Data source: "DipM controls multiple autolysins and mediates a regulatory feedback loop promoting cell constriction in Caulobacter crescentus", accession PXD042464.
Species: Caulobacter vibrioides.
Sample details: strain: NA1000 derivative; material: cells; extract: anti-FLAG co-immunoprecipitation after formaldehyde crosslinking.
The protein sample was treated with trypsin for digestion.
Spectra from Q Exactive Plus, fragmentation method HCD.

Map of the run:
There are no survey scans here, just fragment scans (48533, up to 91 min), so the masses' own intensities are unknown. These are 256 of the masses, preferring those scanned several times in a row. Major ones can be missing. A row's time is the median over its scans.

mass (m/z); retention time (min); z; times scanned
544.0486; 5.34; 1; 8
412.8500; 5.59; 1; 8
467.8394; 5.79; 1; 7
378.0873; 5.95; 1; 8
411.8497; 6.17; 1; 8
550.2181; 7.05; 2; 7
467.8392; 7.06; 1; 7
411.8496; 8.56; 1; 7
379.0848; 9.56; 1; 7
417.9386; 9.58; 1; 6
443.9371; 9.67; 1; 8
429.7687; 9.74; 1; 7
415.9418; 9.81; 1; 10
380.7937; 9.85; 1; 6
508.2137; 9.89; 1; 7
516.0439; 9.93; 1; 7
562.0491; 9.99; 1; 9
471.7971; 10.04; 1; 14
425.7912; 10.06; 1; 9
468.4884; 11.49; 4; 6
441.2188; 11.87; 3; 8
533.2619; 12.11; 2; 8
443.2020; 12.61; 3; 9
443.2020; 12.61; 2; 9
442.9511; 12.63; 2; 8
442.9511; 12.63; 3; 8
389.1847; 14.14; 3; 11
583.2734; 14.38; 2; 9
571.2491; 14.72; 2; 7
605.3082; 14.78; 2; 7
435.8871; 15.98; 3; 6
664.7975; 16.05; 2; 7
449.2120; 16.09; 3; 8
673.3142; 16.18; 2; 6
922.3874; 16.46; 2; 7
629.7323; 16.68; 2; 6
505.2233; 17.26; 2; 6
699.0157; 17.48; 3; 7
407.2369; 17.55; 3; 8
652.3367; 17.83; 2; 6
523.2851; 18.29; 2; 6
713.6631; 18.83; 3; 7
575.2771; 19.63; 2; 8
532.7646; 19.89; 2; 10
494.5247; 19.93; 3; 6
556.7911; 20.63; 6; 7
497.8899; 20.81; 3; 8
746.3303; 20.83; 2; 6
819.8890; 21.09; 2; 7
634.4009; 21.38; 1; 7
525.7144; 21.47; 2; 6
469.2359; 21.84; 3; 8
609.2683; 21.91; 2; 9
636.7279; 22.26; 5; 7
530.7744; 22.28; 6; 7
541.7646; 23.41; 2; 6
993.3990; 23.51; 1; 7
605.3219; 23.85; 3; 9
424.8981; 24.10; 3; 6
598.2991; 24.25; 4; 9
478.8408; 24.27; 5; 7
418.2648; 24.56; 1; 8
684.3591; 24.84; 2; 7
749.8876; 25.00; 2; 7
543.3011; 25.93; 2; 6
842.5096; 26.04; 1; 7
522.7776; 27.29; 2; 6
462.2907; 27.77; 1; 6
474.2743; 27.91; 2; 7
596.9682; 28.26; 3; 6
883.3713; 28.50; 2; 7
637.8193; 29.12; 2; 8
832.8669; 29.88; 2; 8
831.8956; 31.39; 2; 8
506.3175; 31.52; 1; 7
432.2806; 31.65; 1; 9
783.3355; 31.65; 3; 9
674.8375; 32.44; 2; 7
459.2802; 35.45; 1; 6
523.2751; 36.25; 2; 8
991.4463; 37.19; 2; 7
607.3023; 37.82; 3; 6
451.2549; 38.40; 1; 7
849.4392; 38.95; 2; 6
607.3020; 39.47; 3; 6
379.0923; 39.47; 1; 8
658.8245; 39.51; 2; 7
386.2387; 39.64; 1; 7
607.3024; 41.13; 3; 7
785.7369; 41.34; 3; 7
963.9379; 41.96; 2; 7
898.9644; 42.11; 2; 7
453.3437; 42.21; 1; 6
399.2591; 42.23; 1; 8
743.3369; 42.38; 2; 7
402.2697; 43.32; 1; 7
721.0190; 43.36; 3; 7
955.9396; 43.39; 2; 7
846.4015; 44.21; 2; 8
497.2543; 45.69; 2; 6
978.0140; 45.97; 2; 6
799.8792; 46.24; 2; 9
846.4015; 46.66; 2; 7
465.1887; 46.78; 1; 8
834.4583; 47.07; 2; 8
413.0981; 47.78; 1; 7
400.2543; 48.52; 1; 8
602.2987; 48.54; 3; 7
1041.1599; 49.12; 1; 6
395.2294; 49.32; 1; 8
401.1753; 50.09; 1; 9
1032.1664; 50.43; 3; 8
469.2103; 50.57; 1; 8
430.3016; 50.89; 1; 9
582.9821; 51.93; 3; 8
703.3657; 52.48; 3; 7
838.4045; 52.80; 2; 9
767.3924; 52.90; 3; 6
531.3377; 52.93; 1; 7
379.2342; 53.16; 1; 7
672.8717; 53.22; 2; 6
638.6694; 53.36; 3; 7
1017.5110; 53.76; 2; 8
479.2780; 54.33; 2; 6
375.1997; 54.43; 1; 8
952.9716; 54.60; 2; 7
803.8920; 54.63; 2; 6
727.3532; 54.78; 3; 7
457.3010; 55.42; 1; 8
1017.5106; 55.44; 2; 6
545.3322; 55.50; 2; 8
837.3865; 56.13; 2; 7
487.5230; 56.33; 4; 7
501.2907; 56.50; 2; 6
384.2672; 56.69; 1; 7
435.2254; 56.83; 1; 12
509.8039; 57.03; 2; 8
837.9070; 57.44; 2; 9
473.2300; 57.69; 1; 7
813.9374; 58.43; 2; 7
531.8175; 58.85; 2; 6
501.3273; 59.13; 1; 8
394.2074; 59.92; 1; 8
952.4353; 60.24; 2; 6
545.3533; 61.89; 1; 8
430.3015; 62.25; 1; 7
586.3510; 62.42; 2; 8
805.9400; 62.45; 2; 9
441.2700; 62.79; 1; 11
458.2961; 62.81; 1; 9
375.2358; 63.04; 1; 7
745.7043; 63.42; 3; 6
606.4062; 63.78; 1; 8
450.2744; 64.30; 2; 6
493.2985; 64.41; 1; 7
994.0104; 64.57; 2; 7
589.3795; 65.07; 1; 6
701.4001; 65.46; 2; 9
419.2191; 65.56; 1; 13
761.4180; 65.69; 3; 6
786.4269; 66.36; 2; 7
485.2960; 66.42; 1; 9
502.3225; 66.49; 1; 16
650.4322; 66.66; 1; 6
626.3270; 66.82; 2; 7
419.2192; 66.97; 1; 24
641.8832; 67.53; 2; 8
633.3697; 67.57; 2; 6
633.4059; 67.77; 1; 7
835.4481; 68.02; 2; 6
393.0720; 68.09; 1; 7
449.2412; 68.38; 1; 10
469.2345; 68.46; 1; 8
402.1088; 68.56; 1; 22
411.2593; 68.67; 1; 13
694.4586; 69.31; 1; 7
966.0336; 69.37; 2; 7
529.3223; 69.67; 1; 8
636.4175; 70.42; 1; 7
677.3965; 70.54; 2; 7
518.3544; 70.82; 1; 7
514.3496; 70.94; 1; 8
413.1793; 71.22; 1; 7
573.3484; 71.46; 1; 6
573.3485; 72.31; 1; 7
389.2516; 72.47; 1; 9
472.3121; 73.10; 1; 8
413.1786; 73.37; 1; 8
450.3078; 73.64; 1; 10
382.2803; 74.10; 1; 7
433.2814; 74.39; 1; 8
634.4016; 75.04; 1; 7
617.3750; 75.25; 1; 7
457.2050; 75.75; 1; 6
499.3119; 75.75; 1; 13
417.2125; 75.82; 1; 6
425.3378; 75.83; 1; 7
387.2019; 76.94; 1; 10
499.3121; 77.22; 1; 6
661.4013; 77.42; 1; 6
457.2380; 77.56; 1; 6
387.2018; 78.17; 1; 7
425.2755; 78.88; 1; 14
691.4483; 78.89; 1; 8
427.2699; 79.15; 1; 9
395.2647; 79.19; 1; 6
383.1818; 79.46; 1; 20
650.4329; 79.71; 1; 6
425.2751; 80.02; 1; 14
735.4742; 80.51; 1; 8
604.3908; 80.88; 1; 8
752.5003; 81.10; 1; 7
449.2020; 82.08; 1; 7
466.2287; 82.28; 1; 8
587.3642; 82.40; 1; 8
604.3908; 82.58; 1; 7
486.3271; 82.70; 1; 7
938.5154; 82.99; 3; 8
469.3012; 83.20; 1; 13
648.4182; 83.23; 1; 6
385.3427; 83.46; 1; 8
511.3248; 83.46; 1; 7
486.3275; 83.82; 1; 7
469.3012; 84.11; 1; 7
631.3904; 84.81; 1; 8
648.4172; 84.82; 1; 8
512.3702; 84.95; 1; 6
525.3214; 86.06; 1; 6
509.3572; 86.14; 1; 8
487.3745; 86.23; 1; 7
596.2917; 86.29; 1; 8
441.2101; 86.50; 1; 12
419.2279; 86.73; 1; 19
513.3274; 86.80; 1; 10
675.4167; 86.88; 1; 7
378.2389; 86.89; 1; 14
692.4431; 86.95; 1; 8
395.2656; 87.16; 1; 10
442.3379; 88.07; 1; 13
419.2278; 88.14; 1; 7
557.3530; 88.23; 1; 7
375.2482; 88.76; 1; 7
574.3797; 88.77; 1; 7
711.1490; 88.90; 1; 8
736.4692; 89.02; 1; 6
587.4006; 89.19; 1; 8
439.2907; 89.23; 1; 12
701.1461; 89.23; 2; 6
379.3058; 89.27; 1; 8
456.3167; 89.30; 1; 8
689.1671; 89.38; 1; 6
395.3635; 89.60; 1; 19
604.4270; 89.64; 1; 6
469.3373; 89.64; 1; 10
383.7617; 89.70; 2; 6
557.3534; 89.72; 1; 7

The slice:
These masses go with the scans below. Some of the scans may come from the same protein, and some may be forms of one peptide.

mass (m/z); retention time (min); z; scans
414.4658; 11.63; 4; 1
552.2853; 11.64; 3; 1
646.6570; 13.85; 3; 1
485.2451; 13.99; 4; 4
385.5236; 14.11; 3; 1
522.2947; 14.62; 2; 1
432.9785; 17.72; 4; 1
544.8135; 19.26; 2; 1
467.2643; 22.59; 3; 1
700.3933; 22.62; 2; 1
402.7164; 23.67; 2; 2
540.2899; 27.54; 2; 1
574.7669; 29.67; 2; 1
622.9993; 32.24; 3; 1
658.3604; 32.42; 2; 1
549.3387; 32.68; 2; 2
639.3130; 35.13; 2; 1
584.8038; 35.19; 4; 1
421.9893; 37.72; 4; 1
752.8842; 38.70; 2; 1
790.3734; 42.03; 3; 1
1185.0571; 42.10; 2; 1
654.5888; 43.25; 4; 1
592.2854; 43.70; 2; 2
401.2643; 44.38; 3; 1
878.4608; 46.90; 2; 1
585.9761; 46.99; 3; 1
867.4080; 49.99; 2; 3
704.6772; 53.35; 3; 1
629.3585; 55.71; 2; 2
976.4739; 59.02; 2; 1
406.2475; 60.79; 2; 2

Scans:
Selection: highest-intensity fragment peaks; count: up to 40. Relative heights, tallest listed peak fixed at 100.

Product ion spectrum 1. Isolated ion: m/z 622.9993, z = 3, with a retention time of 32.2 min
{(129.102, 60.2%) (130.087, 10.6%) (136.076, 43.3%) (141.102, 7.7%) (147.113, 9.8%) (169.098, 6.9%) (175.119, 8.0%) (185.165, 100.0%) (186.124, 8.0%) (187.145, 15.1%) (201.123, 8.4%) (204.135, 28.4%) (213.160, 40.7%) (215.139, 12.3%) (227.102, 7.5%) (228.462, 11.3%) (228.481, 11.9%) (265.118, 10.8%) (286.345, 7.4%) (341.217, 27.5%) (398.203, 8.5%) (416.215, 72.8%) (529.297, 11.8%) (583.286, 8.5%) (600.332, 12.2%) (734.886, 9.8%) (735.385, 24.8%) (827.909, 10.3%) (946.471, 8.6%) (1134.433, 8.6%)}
Leading candidate: LVADPEKGESGALALPDGK [probable]
Source protein: Non-motile and phage-resistance protein (pleC, P37894)
Peaks accounted for: 129.102: y1-H2O+, 130.087: y1-NH3+, 147.113: y1+, 185.165: a2+, 186.124: y2-H2O+, 204.135: y2+, 213.160: b2+, 227.102: internal PE, 398.203: y4-H2O+, 416.215: y4+, 529.297: y5+, 600.332: y6+, 734.886: y15++, 827.909: y17++

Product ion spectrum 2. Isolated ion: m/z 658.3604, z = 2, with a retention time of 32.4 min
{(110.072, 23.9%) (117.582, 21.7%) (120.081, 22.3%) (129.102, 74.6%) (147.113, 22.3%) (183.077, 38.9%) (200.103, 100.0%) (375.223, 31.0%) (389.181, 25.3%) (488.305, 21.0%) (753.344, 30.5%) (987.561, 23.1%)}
Leading candidate: AQETGEVIIIDK [probable]
Source protein: Uncharacterized protein (CCNA_02913, A0A0H3CDE9)
Peaks accounted for: 129.102: y1-H2O+, 147.113: y1+, 183.077: b2-NH3+, 200.103: b2+, 375.223: y3+, 488.305: y4+, 987.561: y9+

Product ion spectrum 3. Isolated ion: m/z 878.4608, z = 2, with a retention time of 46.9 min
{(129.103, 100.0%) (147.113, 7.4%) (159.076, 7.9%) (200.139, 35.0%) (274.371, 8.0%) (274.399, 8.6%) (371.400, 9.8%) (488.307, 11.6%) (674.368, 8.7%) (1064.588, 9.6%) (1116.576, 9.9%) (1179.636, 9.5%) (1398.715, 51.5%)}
Leading candidate: SAAKPNAAEELADLVEK [probable]
Source protein: UDP-N-acetylglucosamine--N-acetylmuramyl-(pentapeptide) pyrophosphoryl-undecaprenol N-acetylglucosamine transferase (murG, B8H091)
Peaks accounted for: 129.103: y1-H2O+, 147.113: y1+, 159.076: b2+, 488.307: y4+, 674.368: y6+, 1116.576: y10+, 1398.715: y13+

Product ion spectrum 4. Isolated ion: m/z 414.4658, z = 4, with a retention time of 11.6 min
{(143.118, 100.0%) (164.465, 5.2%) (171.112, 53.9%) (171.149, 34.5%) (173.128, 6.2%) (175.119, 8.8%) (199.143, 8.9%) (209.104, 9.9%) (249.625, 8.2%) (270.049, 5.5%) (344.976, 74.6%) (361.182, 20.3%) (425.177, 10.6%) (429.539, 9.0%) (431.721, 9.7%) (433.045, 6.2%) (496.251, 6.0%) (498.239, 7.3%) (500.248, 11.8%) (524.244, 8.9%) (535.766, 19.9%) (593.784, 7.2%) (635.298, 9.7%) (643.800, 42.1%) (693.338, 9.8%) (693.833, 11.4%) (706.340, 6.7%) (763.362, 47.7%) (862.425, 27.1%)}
Leading candidate: VAVVTDAHVGAHHGER [confident]
Source protein: 3-dehydroquinate synthase (aroB, B8H332)
Peaks accounted for: 143.118: a2+, 171.112: b2+, 171.149: internal VV-CO, 175.119: y1+, 199.143: internal VV, 209.104: internal AH, 249.625: y4++, 361.182: y3+, 425.177: internal TDAH, 429.539: y12+++, 431.721: y8++, 498.239: y4+, 500.248: y9++, 535.766: y10++, 635.298: y5+, 643.800: y12++, 693.338: y13++, 693.833: y13++ iso1, 706.340: y6+, 763.362: y7+, 862.425: y8+

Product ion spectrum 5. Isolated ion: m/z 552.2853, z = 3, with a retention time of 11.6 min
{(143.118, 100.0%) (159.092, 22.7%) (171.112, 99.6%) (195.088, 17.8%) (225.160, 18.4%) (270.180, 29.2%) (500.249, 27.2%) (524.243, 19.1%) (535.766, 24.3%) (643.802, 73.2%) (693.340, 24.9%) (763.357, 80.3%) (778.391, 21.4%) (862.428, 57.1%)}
The same neutral mass as scan 4, in a different charge state and at about the same time. The peaks in common include that scan's b2+, y7+, y8+, y9++, y10++, y12++ and y13++.
Leading candidate: VAVVTDAHVGAHHGER [confident]
Source protein: 3-dehydroquinate synthase (aroB, B8H332)
Peaks accounted for: 143.118: a2+, 171.112: b2+, 195.088: internal HG, 270.180: b3+, 500.249: y9++, 535.766: y10++, 643.802: y12++, 693.340: y13++, 763.357: y7+, 778.391: y15++, 862.428: y8+

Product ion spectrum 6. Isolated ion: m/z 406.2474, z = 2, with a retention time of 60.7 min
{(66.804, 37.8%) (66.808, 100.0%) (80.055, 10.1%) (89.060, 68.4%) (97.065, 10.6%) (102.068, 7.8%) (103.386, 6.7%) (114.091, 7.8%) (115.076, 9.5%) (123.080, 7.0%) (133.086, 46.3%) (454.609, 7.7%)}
Leading candidate: LPAQRAR [possible]
Source protein: Delta 3,5-delta2,4-dienoyl-CoA isomerase (CCNA_00358, A0A0H3C541), if the peptide is right
Peaks accounted for: -

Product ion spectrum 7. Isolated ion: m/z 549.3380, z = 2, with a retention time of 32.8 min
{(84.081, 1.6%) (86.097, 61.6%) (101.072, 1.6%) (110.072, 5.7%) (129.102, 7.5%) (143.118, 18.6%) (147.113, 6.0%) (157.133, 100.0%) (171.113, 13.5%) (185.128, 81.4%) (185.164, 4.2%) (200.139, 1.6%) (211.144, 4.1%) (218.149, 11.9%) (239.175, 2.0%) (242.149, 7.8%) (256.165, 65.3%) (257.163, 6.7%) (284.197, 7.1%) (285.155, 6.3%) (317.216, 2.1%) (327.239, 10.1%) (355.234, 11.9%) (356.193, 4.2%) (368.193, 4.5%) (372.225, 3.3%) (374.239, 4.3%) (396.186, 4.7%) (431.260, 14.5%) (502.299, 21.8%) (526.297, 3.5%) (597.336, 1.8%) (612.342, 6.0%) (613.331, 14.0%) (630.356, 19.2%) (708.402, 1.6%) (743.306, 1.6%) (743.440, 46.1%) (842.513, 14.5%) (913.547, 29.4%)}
Leading candidate: AIAVLQAGGVAK [confident]
Source protein: Carboxy-terminal processing protease (CCNA_03548, A0A0H3CF90)
Peaks accounted for: 84.081: imm K-NH3, 86.097: imm L/I, 101.072: imm Q, 129.102: y1-H2O+, 143.118: internal AV-CO, 147.113: y1+, 157.133: a2+, 171.113: internal AV, 185.128: b2+, 200.139: y2-H2O+, 218.149: y2+, 242.149: internal LQ, 256.165: b3+, 284.197: internal IAV, 285.155: internal AGGV, 317.216: y3+, 327.239: a4+, 355.234: b4+, 372.225: y8++, 374.239: y4+, 431.260: y5+, 502.299: y6+, 613.331: y7-NH3+, 630.356: y7+, 743.440: y8+, 842.513: y9+, 913.547: y10+

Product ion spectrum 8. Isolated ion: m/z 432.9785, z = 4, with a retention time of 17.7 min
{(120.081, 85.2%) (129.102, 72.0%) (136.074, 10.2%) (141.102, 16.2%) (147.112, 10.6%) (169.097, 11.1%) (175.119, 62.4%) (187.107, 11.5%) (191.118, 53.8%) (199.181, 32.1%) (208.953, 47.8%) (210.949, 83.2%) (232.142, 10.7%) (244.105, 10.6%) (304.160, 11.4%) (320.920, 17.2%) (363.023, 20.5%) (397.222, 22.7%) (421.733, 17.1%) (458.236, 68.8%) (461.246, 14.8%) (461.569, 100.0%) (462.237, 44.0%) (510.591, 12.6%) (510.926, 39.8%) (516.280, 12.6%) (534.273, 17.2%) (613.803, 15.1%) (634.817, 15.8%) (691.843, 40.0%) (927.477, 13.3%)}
Leading candidate: KAFPAWADRPREER [probable]
Source protein: N-succinylglutamate 5-semialdehyde dehydrogenase 2 (astD2, Q9A7W2)
Peaks accounted for: 120.081: imm F, 175.119: y1+, 304.160: y2+, 421.733: y6++, 461.569: y11+++, 510.591: y12+++, 534.273: y13+++, 634.817: y10-NH3++, 691.843: y11++

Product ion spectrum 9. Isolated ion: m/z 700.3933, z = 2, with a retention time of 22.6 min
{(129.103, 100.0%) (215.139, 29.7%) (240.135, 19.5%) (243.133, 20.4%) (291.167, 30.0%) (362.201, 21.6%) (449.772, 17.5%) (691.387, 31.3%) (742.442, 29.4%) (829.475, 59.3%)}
Leading candidate: EIAEKSPLAVAGSK [probable]
Source protein: Delta 3,5-delta2,4-dienoyl-CoA isomerase (CCNA_00358, A0A0H3C541)
Peaks accounted for: 129.103: y1-H2O+, 215.139: a2+, 243.133: b2+, 291.167: y3+, 362.201: y4+, 691.387: parent-H2O++, 742.442: y8+, 829.475: y9+

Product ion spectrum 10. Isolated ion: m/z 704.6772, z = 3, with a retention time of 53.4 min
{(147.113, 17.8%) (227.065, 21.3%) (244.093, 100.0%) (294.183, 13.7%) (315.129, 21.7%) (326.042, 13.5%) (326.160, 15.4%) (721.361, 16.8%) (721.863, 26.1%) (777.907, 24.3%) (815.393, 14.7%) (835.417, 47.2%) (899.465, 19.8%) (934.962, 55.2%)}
Leading candidate: DQAQDIANRVWFSEASFK [probable]
Source protein: Carboxy-terminal processing protease (CCNA_03548, A0A0H3CF90)
Peaks accounted for: 147.113: y1+, 227.065: b2-NH3+, 244.093: b2+, 294.183: y2+, 315.129: b3+, 721.361: y12++, 721.863: y12++ iso1, 777.907: y13++, 815.393: y7+, 835.417: y14++, 934.962: y16++

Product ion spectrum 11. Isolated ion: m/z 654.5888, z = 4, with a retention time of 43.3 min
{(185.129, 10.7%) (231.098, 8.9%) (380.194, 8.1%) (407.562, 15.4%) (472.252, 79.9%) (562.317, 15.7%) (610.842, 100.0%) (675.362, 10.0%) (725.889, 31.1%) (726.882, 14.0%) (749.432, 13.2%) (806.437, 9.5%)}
Leading candidate: AILEHIEETETEPPLLGRDPAER [probable]
Source protein: FtsZ-localized protein A (fzlA, A0A0H3CDY2)
Peaks accounted for: 185.129: b2+, 231.098: internal ET, 380.194: internal LEH, 407.562: y11+++, 472.252: y4+, 562.317: y10++, 610.842: y11++, 675.362: y12++, 725.889: y13++, 806.437: b7+

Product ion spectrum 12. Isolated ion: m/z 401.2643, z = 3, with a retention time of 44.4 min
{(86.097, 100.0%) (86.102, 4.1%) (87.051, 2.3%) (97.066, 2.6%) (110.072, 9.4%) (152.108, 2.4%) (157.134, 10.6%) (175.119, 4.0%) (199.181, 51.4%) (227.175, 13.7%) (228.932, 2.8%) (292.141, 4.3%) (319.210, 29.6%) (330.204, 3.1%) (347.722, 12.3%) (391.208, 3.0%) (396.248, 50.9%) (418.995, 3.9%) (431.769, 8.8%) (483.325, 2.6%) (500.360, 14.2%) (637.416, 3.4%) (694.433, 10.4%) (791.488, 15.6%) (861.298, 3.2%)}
Leading candidate: LILAPGHVLLR [confident]
Source protein: Bifunctional protein GlmU (glmU, B8GYT1)
Peaks accounted for: 86.097: imm L/I, 110.072: imm H, 175.119: y1+, 199.181: a2+, 227.175: b2+, 292.141: internal PGH, 319.210: y5++, 347.722: y6++, 391.208: internal PGHV, 396.248: y7++, 431.769: y8++, 483.325: y4-NH3+, 500.360: y4+, 637.416: y5+, 694.433: y6+, 791.488: y7+

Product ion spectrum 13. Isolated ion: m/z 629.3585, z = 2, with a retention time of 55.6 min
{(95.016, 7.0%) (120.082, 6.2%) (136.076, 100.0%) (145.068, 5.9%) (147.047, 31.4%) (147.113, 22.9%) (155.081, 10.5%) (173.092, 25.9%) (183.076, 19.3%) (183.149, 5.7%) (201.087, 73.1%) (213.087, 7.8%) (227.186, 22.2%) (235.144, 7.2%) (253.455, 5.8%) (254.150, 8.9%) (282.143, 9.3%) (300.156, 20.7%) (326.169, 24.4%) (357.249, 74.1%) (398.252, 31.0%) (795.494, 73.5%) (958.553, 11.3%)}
Leading candidate: EAVYPDLLPLK [confident]
Source protein: Delta 3,5-delta2,4-dienoyl-CoA isomerase (CCNA_00358, A0A0H3C541)
Peaks accounted for: 136.076: imm Y, 147.113: y1+, 173.092: a2+, 183.076: b2-H2O+, 201.087: b2+, 213.087: internal PD, 282.143: b3-H2O+, 300.156: b3+, 326.169: internal PDL, 357.249: y3+, 398.252: y7++, 795.494: y7+, 958.553: y8+

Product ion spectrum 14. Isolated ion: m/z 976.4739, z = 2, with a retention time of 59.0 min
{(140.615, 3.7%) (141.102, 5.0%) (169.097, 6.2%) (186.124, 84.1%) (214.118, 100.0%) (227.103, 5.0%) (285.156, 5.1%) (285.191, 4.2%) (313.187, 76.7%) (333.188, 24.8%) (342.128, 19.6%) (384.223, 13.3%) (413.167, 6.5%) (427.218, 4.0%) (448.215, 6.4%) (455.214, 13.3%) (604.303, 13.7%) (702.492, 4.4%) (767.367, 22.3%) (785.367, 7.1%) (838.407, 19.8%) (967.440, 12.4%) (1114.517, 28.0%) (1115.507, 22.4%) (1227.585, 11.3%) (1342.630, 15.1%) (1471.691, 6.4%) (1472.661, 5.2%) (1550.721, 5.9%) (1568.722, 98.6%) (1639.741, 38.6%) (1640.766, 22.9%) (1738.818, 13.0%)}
Leading candidate: NVVAPEDIFEAYGVDSAR [confident]
Source protein: Leucine--tRNA ligase (leuS, B8GW27)
Peaks accounted for: 141.102: internal AP-CO, 169.097: internal AP, 186.124: a2+, 214.118: b2+, 227.103: internal PE, 285.191: a3+, 313.187: b3+, 333.188: y3+, 342.128: internal PED, 384.223: b4+, 413.167: internal APED, 448.215: y4+, 455.214: internal PEDI, 604.303: y6+, 767.367: y7+, 838.407: y8+, 967.440: y9+, 1114.517: y10+, 1227.585: y11+, 1342.630: y12+, 1550.721: y14-H2O+, 1568.722: y14+, 1639.741: y15+, 1738.818: y16+

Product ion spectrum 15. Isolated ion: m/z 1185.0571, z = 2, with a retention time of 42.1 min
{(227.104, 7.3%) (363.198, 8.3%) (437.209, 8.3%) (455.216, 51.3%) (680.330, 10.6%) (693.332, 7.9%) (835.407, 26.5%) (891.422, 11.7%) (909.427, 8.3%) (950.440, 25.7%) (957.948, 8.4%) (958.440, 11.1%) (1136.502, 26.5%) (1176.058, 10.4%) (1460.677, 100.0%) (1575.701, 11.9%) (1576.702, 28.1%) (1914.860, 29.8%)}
Leading candidate: QTGPAPELDPQVADDAAAAGMTSR [probable]
Source protein: Uncharacterized protein (CCNA_01581, A0A0H3C8B7)
Peaks accounted for: 227.104: internal PE, 363.198: y3+, 437.209: b5-H2O+, 455.216: b5+, 693.332: y7+, 835.407: y9+, 891.422: b9-H2O+, 909.427: b9+, 950.440: y10+, 957.948: y19++, 1136.502: y12+, 1176.058: parent-H2O++, 1460.677: y15+, 1575.701: y16+, 1914.860: y19+

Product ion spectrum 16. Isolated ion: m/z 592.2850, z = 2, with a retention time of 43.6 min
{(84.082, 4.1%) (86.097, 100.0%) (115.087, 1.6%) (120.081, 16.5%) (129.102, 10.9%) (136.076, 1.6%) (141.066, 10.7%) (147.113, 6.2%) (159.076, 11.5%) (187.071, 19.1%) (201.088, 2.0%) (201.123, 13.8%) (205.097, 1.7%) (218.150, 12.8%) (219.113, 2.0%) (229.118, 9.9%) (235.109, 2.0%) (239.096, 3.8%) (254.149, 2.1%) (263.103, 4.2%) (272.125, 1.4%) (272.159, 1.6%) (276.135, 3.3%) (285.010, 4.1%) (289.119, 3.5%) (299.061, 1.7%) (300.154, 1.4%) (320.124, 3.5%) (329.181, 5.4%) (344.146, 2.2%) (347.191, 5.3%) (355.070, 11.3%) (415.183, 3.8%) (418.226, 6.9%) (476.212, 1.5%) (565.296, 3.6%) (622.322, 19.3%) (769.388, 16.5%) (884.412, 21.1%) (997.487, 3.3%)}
Leading candidate: ADIDFGFAEAK [confident]
Source protein: Small ribosomal subunit protein uS3 (rpsC, B8H4E0)
Peaks accounted for: 84.082: imm K-NH3, 86.097: imm L/I, 120.081: imm F, 129.102: y1-H2O+, 147.113: y1+, 159.076: a2+, 187.071: b2+, 201.088: internal AE, 201.123: y2-NH3+, 205.097: internal FG, 218.150: y2+, 219.113: internal FA, 229.118: internal DI, 235.109: internal DF-CO, 263.103: internal DF, 272.125: internal AEA, 272.159: a3+, 276.135: internal GFA, 300.154: b3+, 320.124: internal DFG, 329.181: y3-H2O+, 344.146: internal DID, 347.191: y3+, 415.183: b4+, 418.226: y4+, 565.296: y5+, 622.322: y6+, 769.388: y7+, 884.412: y8+, 997.487: y9+

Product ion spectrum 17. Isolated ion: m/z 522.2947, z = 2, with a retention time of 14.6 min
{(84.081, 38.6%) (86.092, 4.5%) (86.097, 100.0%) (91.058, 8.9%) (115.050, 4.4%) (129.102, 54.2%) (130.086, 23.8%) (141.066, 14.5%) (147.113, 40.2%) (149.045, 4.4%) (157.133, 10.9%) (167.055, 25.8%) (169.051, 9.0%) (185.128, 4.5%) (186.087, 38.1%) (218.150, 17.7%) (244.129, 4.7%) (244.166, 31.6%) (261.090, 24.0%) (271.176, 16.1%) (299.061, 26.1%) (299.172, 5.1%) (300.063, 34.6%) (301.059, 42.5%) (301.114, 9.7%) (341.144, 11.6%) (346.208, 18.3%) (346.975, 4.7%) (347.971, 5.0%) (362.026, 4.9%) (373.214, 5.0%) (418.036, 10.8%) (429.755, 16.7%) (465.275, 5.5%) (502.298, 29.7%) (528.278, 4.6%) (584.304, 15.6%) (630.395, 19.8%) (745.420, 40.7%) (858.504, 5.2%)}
Leading candidate: GGAIDKGVGAAK [confident]
Source protein: UPF0337 protein CC_0938 (CC_0938, Q9A9N8)
Peaks accounted for: 84.081: imm K-NH3, 86.097: imm L/I, 115.050: b2+, 129.102: y1-H2O+, 130.086: y1-NH3+, 147.113: y1+, 157.133: internal AI-CO, 185.128: internal AI, 186.087: b3+, 218.150: y2+, 244.129: internal DK, 271.176: y3-H2O+, 299.172: b4+, 346.208: y4+, 373.214: y8++, 429.755: y9++, 465.275: y10++, 502.298: y6+, 630.395: y7+, 745.420: y8+, 858.504: y9+

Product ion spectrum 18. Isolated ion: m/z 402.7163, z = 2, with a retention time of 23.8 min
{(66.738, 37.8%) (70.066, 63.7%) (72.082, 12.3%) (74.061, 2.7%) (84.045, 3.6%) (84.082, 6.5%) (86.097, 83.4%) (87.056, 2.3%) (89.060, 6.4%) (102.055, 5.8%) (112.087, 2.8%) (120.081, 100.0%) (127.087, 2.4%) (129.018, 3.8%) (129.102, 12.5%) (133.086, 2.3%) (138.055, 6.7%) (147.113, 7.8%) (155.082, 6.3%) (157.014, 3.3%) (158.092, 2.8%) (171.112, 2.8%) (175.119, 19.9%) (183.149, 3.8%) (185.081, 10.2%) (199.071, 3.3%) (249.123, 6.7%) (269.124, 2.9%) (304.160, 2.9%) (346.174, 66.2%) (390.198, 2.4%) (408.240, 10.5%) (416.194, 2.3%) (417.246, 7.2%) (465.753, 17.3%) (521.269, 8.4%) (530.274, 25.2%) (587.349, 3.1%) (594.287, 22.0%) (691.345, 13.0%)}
Leading candidate: LPGFNEK [probable]
Source protein: Carboxy-terminal processing protease (CCNA_03548, A0A0H3CF90)
Peaks accounted for: 70.066: imm P, 84.045: imm E-H2O, 84.082: imm K-NH3, 86.097: imm L/I, 87.056: imm N, 102.055: imm E, 120.081: imm F, 127.087: internal PG-CO, 129.102: y1-H2O+, 147.113: y1+, 155.082: internal PG, 183.149: a2+, 346.174: y6++, 390.198: y3+, 416.194: internal PGFN, 594.287: y5+, 691.345: y6+

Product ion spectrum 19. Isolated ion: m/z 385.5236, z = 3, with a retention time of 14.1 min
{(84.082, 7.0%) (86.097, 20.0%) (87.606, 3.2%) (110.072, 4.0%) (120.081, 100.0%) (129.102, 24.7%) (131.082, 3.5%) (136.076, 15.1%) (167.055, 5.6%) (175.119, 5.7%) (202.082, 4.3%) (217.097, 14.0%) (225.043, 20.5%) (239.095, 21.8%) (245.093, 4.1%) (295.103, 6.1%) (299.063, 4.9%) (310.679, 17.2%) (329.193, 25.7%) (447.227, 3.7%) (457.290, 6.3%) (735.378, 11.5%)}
Leading candidate: FNSADYKGPR [confident]
Source protein: Two-component receiver protein CleD (cleD, A0A0H3CCM2)
Peaks accounted for: 84.082: imm K-NH3, 120.081: imm F, 136.076: imm Y, 175.119: y1+, 202.082: internal NS, 245.093: b2-NH3+, 310.679: y5++, 329.193: y3+, 447.227: y8++, 457.290: y4+, 735.378: y6+

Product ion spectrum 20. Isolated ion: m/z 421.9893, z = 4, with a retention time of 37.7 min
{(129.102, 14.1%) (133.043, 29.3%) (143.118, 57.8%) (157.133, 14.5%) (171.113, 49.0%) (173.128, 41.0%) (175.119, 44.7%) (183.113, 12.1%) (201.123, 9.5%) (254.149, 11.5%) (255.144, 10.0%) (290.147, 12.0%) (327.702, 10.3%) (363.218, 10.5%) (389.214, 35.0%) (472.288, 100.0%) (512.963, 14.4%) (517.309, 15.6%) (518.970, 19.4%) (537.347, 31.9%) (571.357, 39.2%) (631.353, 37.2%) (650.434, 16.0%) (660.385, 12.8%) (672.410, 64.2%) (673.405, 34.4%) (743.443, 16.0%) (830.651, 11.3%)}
Leading candidate: MGLRPILC(cam)INKVDR [probable]
Source protein: Large ribosomal subunit assembly factor BipA (bipA, A0A0H3C6J8)
Peaks accounted for: 133.043: imm C(cam), 175.119: y1+, 290.147: y2+, 389.214: y3+, 517.309: y4+, 631.353: y5+

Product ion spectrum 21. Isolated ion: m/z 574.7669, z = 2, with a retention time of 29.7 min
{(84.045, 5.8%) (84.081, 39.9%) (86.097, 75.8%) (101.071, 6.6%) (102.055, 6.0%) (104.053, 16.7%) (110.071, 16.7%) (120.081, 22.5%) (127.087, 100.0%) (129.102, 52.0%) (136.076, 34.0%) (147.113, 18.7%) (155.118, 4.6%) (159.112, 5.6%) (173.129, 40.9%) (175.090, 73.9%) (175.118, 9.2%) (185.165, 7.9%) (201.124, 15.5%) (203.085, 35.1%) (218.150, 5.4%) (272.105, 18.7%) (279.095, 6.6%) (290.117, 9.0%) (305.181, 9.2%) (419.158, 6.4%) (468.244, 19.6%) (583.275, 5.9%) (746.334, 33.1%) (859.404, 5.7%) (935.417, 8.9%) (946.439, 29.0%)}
Leading candidate: AMSIYDYSAK [confident]
Source protein: Glutathione peroxidase (CCNA_01804, A0A0H3C8V1)
Peaks accounted for: 84.081: imm K-NH3, 86.097: imm L/I, 104.053: imm M, 129.102: y1-H2O+, 136.076: imm Y, 147.113: y1+, 175.090: a2+, 201.124: y2-NH3+, 203.085: b2+, 218.150: y2+, 272.105: b3-H2O+, 279.095: internal YD, 290.117: b3+, 305.181: y3+, 468.244: y4+, 583.275: y5+, 746.334: y6+

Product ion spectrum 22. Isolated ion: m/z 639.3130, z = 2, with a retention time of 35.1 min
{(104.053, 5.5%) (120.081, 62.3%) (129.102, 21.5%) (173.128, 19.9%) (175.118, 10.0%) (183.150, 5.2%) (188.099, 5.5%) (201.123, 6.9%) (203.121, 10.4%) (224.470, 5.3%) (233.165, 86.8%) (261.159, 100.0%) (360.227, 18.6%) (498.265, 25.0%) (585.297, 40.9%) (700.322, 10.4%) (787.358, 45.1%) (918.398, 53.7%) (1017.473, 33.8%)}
Leading candidate: LFVMSDSPPER [confident]
Source protein: Leucine--tRNA ligase (leuS, B8GW27)
Peaks accounted for: 104.053: imm M, 120.081: imm F, 175.118: y1+, 233.165: a2+, 261.159: b2+, 360.227: b3+, 498.265: y4+, 585.297: y5+, 700.322: y6+, 787.358: y7+, 918.398: y8+, 1017.473: y9+

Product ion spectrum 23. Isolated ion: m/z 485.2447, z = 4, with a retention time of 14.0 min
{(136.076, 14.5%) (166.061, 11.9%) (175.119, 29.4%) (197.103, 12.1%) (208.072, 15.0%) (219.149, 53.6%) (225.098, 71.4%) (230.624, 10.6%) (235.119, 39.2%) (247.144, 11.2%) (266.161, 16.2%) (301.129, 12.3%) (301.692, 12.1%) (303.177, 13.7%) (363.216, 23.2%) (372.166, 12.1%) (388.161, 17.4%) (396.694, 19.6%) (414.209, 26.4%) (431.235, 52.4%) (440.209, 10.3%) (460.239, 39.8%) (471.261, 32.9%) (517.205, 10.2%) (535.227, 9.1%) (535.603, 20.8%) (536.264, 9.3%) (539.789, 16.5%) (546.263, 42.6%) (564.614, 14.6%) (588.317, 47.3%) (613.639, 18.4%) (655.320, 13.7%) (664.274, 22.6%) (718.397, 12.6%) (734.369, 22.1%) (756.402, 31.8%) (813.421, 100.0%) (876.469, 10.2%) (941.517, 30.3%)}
Leading candidate: VFSHYEPHKGPIDQQR [confident]
Source protein: Large ribosomal subunit assembly factor BipA (bipA, A0A0H3C6J8)
Peaks accounted for: 136.076: imm Y, 175.119: y1+, 197.103: internal SH-CO, 219.149: a2+, 225.098: internal SH, 235.119: internal PH, 247.144: b2+, 266.161: internal HK, 301.129: internal HY, 303.177: y2+, 363.216: internal PHK, 372.166: internal FSH, 388.161: internal SHY, 414.209: y3-NH3+, 431.235: y3+, 471.261: y8++, 517.205: internal SHYE, 535.227: internal FSHY, 535.603: y13+++, 539.789: y9++, 546.263: y4+, 564.614: y14+++, 588.317: y10++, 613.639: y15+++, 734.369: y12++, 756.402: y6+, 813.421: y7+, 941.517: y8+

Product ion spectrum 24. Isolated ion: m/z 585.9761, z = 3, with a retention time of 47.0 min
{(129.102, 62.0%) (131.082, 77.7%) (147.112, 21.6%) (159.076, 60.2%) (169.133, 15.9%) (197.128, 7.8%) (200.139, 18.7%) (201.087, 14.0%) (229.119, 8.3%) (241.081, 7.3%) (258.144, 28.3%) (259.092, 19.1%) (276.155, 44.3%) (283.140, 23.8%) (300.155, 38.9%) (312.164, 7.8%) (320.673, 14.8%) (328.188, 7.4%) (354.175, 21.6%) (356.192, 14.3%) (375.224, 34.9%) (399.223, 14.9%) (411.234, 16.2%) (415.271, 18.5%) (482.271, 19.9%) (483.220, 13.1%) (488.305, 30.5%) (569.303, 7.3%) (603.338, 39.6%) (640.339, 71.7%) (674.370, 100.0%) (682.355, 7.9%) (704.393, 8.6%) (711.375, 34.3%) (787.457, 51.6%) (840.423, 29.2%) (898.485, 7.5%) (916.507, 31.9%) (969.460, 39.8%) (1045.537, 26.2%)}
The same neutral mass as scan 3, in a different charge state and at about the same time. Shared peaks include scan 3's b2+, y1+, y4+ and y6+.
Leading candidate: SAAKPNAAEELADLVEK [confident]
Source protein: UDP-N-acetylglucosamine--N-acetylmuramyl-(pentapeptide) pyrophosphoryl-undecaprenol N-acetylglucosamine transferase (murG, B8H091)
Peaks accounted for: 129.102: y1-H2O+, 131.082: a2+, 147.112: y1+, 159.076: b2+, 200.139: internal AK, 201.087: internal AE, 229.119: internal DL, 241.081: internal EE-H2O, 258.144: y2-H2O+, 259.092: internal EE, 276.155: y2+, 283.140: internal PNA, 300.155: internal LAD, 312.164: b7-NH3++, 320.673: b7++, 328.188: internal DLV, 354.175: internal PNAA, 356.192: b8++, 375.224: y3+, 399.223: internal ADLV, 411.234: internal AKPN, 483.220: internal PNAAE, 488.305: y4+, 569.303: b6+, 603.338: y5+, 640.339: b7+, 674.370: y6+, 711.375: b8+, 787.457: y7+, 840.423: b9+, 898.485: y8-H2O+, 916.507: y8+, 969.460: b10+, 1045.537: y9+

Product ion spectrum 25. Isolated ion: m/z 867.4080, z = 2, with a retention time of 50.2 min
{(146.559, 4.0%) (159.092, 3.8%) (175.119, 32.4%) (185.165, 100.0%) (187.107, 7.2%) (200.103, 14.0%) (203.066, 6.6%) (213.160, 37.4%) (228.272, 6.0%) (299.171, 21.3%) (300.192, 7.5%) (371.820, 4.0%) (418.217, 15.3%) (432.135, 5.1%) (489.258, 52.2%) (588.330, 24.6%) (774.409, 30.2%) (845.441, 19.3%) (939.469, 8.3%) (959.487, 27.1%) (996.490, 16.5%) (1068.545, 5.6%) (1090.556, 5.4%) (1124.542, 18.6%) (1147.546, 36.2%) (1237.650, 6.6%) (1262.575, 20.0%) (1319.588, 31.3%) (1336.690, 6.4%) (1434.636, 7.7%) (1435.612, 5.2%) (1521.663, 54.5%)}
Leading candidate: unassigned

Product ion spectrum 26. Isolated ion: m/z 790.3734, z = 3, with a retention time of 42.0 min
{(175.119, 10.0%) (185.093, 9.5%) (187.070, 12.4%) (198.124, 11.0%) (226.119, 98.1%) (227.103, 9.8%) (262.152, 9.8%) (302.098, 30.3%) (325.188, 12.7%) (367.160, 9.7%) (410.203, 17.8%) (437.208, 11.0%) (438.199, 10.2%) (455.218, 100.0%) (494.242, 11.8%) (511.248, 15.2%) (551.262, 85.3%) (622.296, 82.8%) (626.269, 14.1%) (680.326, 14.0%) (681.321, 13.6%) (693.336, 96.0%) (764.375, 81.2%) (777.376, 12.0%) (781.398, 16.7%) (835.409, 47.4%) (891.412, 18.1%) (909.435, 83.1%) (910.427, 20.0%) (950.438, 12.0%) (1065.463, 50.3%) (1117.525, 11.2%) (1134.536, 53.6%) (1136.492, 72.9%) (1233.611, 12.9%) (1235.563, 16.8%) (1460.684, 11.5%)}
The same neutral mass as scan 15, at another charge and at about the same time. Recurring here: scan 15's b9+, y7+, y9+, y10+, y12+ and y15+.
Leading candidate: QTGPAPELDPQVADDAAAAGMTSR [confident]
Source protein: Uncharacterized protein (CCNA_01581, A0A0H3C8B7)
Peaks accounted for: 175.119: y1+, 187.070: internal AD, 198.124: internal PQ-CO, 226.119: internal PQ, 227.103: internal PE, 262.152: y2+, 302.098: internal ADD, 325.188: internal PQV, 367.160: b4-NH3+, 438.199: b5-NH3+, 494.242: y4+, 511.248: internal PQVAD, 551.262: y5+, 622.296: y6+, 680.326: internal PELDPQ, 681.321: b7+, 693.336: y7+, 764.375: y8+, 777.376: b8-NH3+, 835.409: y9+, 891.412: b9-H2O+, 909.435: b9+, 950.438: y10+, 1065.463: y11+, 1117.525: b11-NH3+, 1134.536: b11+, 1136.492: y12+, 1233.611: b12+, 1235.563: y13+, 1460.684: y15+

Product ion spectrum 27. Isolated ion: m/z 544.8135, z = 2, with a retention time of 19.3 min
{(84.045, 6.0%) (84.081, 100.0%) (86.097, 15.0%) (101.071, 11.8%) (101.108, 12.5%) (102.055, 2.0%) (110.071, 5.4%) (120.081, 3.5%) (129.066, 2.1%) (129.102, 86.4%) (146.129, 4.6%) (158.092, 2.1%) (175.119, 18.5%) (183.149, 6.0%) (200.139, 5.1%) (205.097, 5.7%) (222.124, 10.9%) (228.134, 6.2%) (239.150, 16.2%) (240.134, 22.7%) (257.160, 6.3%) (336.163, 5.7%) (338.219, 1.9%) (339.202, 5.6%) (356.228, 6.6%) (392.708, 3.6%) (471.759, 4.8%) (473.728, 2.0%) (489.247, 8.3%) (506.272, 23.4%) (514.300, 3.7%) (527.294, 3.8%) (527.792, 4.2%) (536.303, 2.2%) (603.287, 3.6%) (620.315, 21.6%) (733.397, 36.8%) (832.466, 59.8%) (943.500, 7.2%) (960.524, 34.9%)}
Leading candidate: KQVLNPSFR [confident]
Source protein: Large ribosomal subunit assembly factor BipA (bipA, A0A0H3C6J8)
Peaks accounted for: 84.045: imm Q-NH3, 84.081: imm K-NH3, 86.097: imm L/I, 101.071: imm Q, 101.108: a1+, 120.081: imm F, 158.092: y1-NH3+, 175.119: y1+, 200.139: internal QV-CO, 228.134: internal QV, 239.150: b2-H2O+, 240.134: b2-NH3+, 257.160: b2+, 338.219: b3-H2O+, 339.202: b3-NH3+, 356.228: b3+, 471.759: y8-H2O++, 489.247: y4-NH3+, 506.272: y4+, 536.303: parent-NH3++, 603.287: y5-NH3+, 620.315: y5+, 733.397: y6+, 832.466: y7+, 943.500: y8-NH3+, 960.524: y8+

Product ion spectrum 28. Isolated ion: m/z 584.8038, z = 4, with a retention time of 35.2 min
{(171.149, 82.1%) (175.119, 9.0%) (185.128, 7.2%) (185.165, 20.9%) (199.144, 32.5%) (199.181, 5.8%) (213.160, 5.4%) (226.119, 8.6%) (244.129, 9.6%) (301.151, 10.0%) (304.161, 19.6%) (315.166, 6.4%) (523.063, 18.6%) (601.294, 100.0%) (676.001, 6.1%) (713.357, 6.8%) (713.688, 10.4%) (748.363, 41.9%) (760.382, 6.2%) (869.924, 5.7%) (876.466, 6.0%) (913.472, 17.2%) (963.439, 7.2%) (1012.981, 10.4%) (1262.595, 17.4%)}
Leading candidate: VVLATDDRGALYADKFPAEER [probable]
Source protein: UDP-N-acetylglucosamine--N-acetylmuramyl-(pentapeptide) pyrophosphoryl-undecaprenol N-acetylglucosamine transferase (murG, B8H091)
Peaks accounted for: 171.149: a2+, 175.119: y1+, 185.128: internal LA, 185.165: internal VL-CO, 199.144: b2+, 213.160: internal VL, 244.129: internal DK, 301.151: y5++, 304.161: y2+, 315.166: internal ADK, 601.294: y5+, 713.357: y19+++, 713.688: y19+++ iso1, 748.363: y6+, 876.466: y7+, 1012.981: y18++

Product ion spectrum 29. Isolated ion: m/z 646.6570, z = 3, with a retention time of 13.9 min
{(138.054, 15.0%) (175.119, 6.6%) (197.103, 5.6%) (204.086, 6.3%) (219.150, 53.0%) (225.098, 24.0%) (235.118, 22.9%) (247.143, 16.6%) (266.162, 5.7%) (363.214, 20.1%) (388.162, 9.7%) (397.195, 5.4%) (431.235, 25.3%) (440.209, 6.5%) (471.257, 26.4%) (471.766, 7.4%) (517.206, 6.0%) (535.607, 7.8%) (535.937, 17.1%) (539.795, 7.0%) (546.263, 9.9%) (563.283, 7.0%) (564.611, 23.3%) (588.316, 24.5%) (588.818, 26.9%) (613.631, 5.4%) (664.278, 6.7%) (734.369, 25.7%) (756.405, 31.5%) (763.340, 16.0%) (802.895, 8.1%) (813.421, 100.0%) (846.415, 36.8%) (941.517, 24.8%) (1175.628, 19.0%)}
Same neutral mass as scan 23, in a different charge state and at about the same time. Recurring here: scan 23's y7+, y8+, y8++, y9++, y10++, y12++, y14+++ and y15+++.
Leading candidate: VFSHYEPHKGPIDQQR [confident]
Source protein: Large ribosomal subunit assembly factor BipA (bipA, A0A0H3C6J8)
Peaks accounted for: 175.119: y1+, 197.103: internal SH-CO, 219.150: a2+, 225.098: internal SH, 235.118: internal PH, 247.143: b2+, 266.162: internal HK, 363.214: internal PHK, 388.162: internal SHY, 431.235: y3+, 471.257: y8++, 517.206: internal SHYE, 539.795: y9++, 546.263: y4+, 563.283: b9++, 564.611: y14+++, 588.316: y10++, 588.818: y10++ iso1, 613.631: y15+++, 734.369: y12++, 756.405: y6+, 763.340: b6+, 802.895: y13++, 813.421: y7+, 846.415: y14++, 941.517: y8+, 1175.628: y10+

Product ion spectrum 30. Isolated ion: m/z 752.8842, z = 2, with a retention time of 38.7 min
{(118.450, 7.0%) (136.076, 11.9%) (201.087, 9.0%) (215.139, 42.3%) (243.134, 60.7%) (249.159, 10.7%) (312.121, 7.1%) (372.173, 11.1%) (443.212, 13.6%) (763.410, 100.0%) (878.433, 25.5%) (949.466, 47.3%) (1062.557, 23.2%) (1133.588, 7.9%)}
Leading candidate: LEEALADPNLYTR [confident]
Source protein: ATP-binding protein Uup (uup, Q45978)
Peaks accounted for: 136.076: imm Y, 201.087: internal EA, 215.139: a2+, 243.134: b2+, 372.173: b3+, 443.212: b4+, 763.410: y6+, 878.433: y7+, 949.466: y8+, 1062.557: y9+, 1133.588: y10+

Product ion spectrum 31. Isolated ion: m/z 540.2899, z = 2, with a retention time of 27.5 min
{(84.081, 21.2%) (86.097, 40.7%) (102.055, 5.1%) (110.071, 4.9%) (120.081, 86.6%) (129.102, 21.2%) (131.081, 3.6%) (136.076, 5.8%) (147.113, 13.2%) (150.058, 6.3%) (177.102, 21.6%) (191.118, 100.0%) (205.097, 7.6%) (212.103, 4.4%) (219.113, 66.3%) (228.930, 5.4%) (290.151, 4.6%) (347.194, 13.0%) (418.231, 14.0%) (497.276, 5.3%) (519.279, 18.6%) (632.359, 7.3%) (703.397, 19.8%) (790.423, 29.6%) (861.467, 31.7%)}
Leading candidate: AFASAITAAEK [confident]
Source protein: Uncharacterized protein (CCNA_02219, A0A0H3C9A3)
Peaks accounted for: 84.081: imm K-NH3, 86.097: imm L/I, 102.055: imm E, 120.081: imm F, 129.102: y1-H2O+, 147.113: y1+, 191.118: a2+, 219.113: b2+, 290.151: b3+, 347.194: y3+, 418.231: y4+, 519.279: y5+, 632.359: y6+, 703.397: y7+, 790.423: y8+, 861.467: y9+

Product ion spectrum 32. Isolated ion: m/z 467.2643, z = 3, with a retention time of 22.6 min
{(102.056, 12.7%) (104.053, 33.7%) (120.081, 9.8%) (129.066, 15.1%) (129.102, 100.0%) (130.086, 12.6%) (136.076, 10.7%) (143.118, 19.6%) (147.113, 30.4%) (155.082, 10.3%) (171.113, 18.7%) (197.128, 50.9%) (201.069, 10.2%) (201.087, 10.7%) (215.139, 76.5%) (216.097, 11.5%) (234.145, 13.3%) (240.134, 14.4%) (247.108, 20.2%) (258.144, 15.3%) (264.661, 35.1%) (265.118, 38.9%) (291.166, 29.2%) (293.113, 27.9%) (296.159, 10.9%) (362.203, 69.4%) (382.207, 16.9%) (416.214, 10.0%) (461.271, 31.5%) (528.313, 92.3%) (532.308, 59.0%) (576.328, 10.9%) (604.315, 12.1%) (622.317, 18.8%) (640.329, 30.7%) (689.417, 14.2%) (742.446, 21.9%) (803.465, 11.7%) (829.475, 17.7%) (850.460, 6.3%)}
Same neutral mass as scan 9, in a different charge state and at about the same time. Shared peaks include that scan's y3+, y4+, y8+ and y9+.
Leading candidate: EIAEKSPLAVAGSK [confident]
Source protein: Delta 3,5-delta2,4-dienoyl-CoA isomerase (CCNA_00358, A0A0H3C541)
Peaks accounted for: 102.056: a1+, 129.066: internal AG, 129.102: y1-H2O+, 130.086: y1-NH3+, 143.118: internal AV-CO, 147.113: y1+, 171.113: internal AV, 201.087: internal AE, 215.139: a2+, 216.097: internal AGS, 234.145: y2+, 258.144: y6-NH3++, 291.166: y3+, 296.159: b3-H2O+, 362.203: y4+, 416.214: internal AEKS, 461.271: y5+, 532.308: y6+, 640.329: b6-H2O+, 742.446: y8+, 829.475: y9+, 850.460: b8-H2O+

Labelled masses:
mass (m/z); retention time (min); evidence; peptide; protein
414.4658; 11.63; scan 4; VAVVTDAHVGAHHGER; aroB
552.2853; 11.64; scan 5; VAVVTDAHVGAHHGER; aroB
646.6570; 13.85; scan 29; VFSHYEPHKGPIDQQR; bipA
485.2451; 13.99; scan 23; VFSHYEPHKGPIDQQR; bipA
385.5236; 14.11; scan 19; FNSADYKGPR; cleD
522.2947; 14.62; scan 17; GGAIDKGVGAAK; CC_0938
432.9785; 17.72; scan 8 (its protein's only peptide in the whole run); KAFPAWADRPREER; astD2 (rests on one peptide)
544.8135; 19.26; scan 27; KQVLNPSFR; bipA
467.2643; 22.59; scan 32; EIAEKSPLAVAGSK; Delta 3,5-delta2,4-dienoyl-CoA isomerase (A0A0H3C541)
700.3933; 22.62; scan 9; EIAEKSPLAVAGSK; Delta 3,5-delta2,4-dienoyl-CoA isomerase (A0A0H3C541)
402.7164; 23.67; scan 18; LPGFNEK; Carboxy-terminal processing protease (A0A0H3CF90)
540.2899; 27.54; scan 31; AFASAITAAEK; Uncharacterized protein (A0A0H3C9A3)
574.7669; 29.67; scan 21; AMSIYDYSAK; Glutathione peroxidase (A0A0H3C8V1)
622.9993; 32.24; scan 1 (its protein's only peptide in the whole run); LVADPEKGESGALALPDGK; pleC (rests on one peptide)
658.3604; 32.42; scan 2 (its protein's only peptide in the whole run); AQETGEVIIIDK; Uncharacterized protein (A0A0H3CDE9) (rests on one peptide)
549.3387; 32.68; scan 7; AIAVLQAGGVAK; Carboxy-terminal processing protease (A0A0H3CF90)
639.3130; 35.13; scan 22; LFVMSDSPPER; leuS
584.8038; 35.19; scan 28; VVLATDDRGALYADKFPAEER; murG
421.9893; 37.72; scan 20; MGLRPILC(cam)INKVDR; bipA
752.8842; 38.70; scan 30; LEEALADPNLYTR; uup
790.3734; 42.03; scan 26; QTGPAPELDPQVADDAAAAGMTSR; Uncharacterized protein (A0A0H3C8B7)
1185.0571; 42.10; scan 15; QTGPAPELDPQVADDAAAAGMTSR; Uncharacterized protein (A0A0H3C8B7)
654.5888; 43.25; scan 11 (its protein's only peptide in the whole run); AILEHIEETETEPPLLGRDPAER; fzlA (rests on one peptide)
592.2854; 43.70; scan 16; ADIDFGFAEAK; rpsC
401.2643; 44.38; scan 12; LILAPGHVLLR; glmU
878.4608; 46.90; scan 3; SAAKPNAAEELADLVEK; murG
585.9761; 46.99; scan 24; SAAKPNAAEELADLVEK; murG
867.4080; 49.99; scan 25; unknown; -
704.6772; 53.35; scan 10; DQAQDIANRVWFSEASFK; Carboxy-terminal processing protease (A0A0H3CF90)
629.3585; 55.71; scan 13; EAVYPDLLPLK; Delta 3,5-delta2,4-dienoyl-CoA isomerase (A0A0H3C541)
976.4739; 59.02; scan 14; NVVAPEDIFEAYGVDSAR; leuS
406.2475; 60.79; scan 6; LPAQRAR (only a guess); Delta 3,5-delta2,4-dienoyl-CoA isomerase (A0A0H3C541), if the peptide is right

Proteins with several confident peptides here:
- Scans 3, 24 and 28: 2 peptides of UDP-N-acetylglucosamine--N-acetylmuramyl-(pentapeptide) pyrophosphoryl-undecaprenol N-acetylglucosamine transferase (murG, B8H091). These scans cover residues 33-53 and 342-358 of its 361 residues.
- Scans 7, 10 and 18: 3 peptides of Carboxy-terminal processing protease (CCNA_03548, A0A0H3CF90). These scans cover residues 201-207, 367-384 and 421-432 of its 464 residues.
- Scans 9, 13 and 32: 2 peptides of Delta 3,5-delta2,4-dienoyl-CoA isomerase (CCNA_00358, A0A0H3C541). These scans cover residues 217-230 and 273-283 of its 286 residues. Scan 6 may belong here too.
- Scans 14 and 22: 2 peptides of Leucine--tRNA ligase (leuS, B8GW27). These scans cover residues 630-658 of its 861 residues.
- Scans 20, 23, 27 and 29: 3 peptides of Large ribosomal subunit assembly factor BipA (bipA, A0A0H3C6J8). These scans cover residues 121-134, 475-490 and 595-603 of its 610 residues.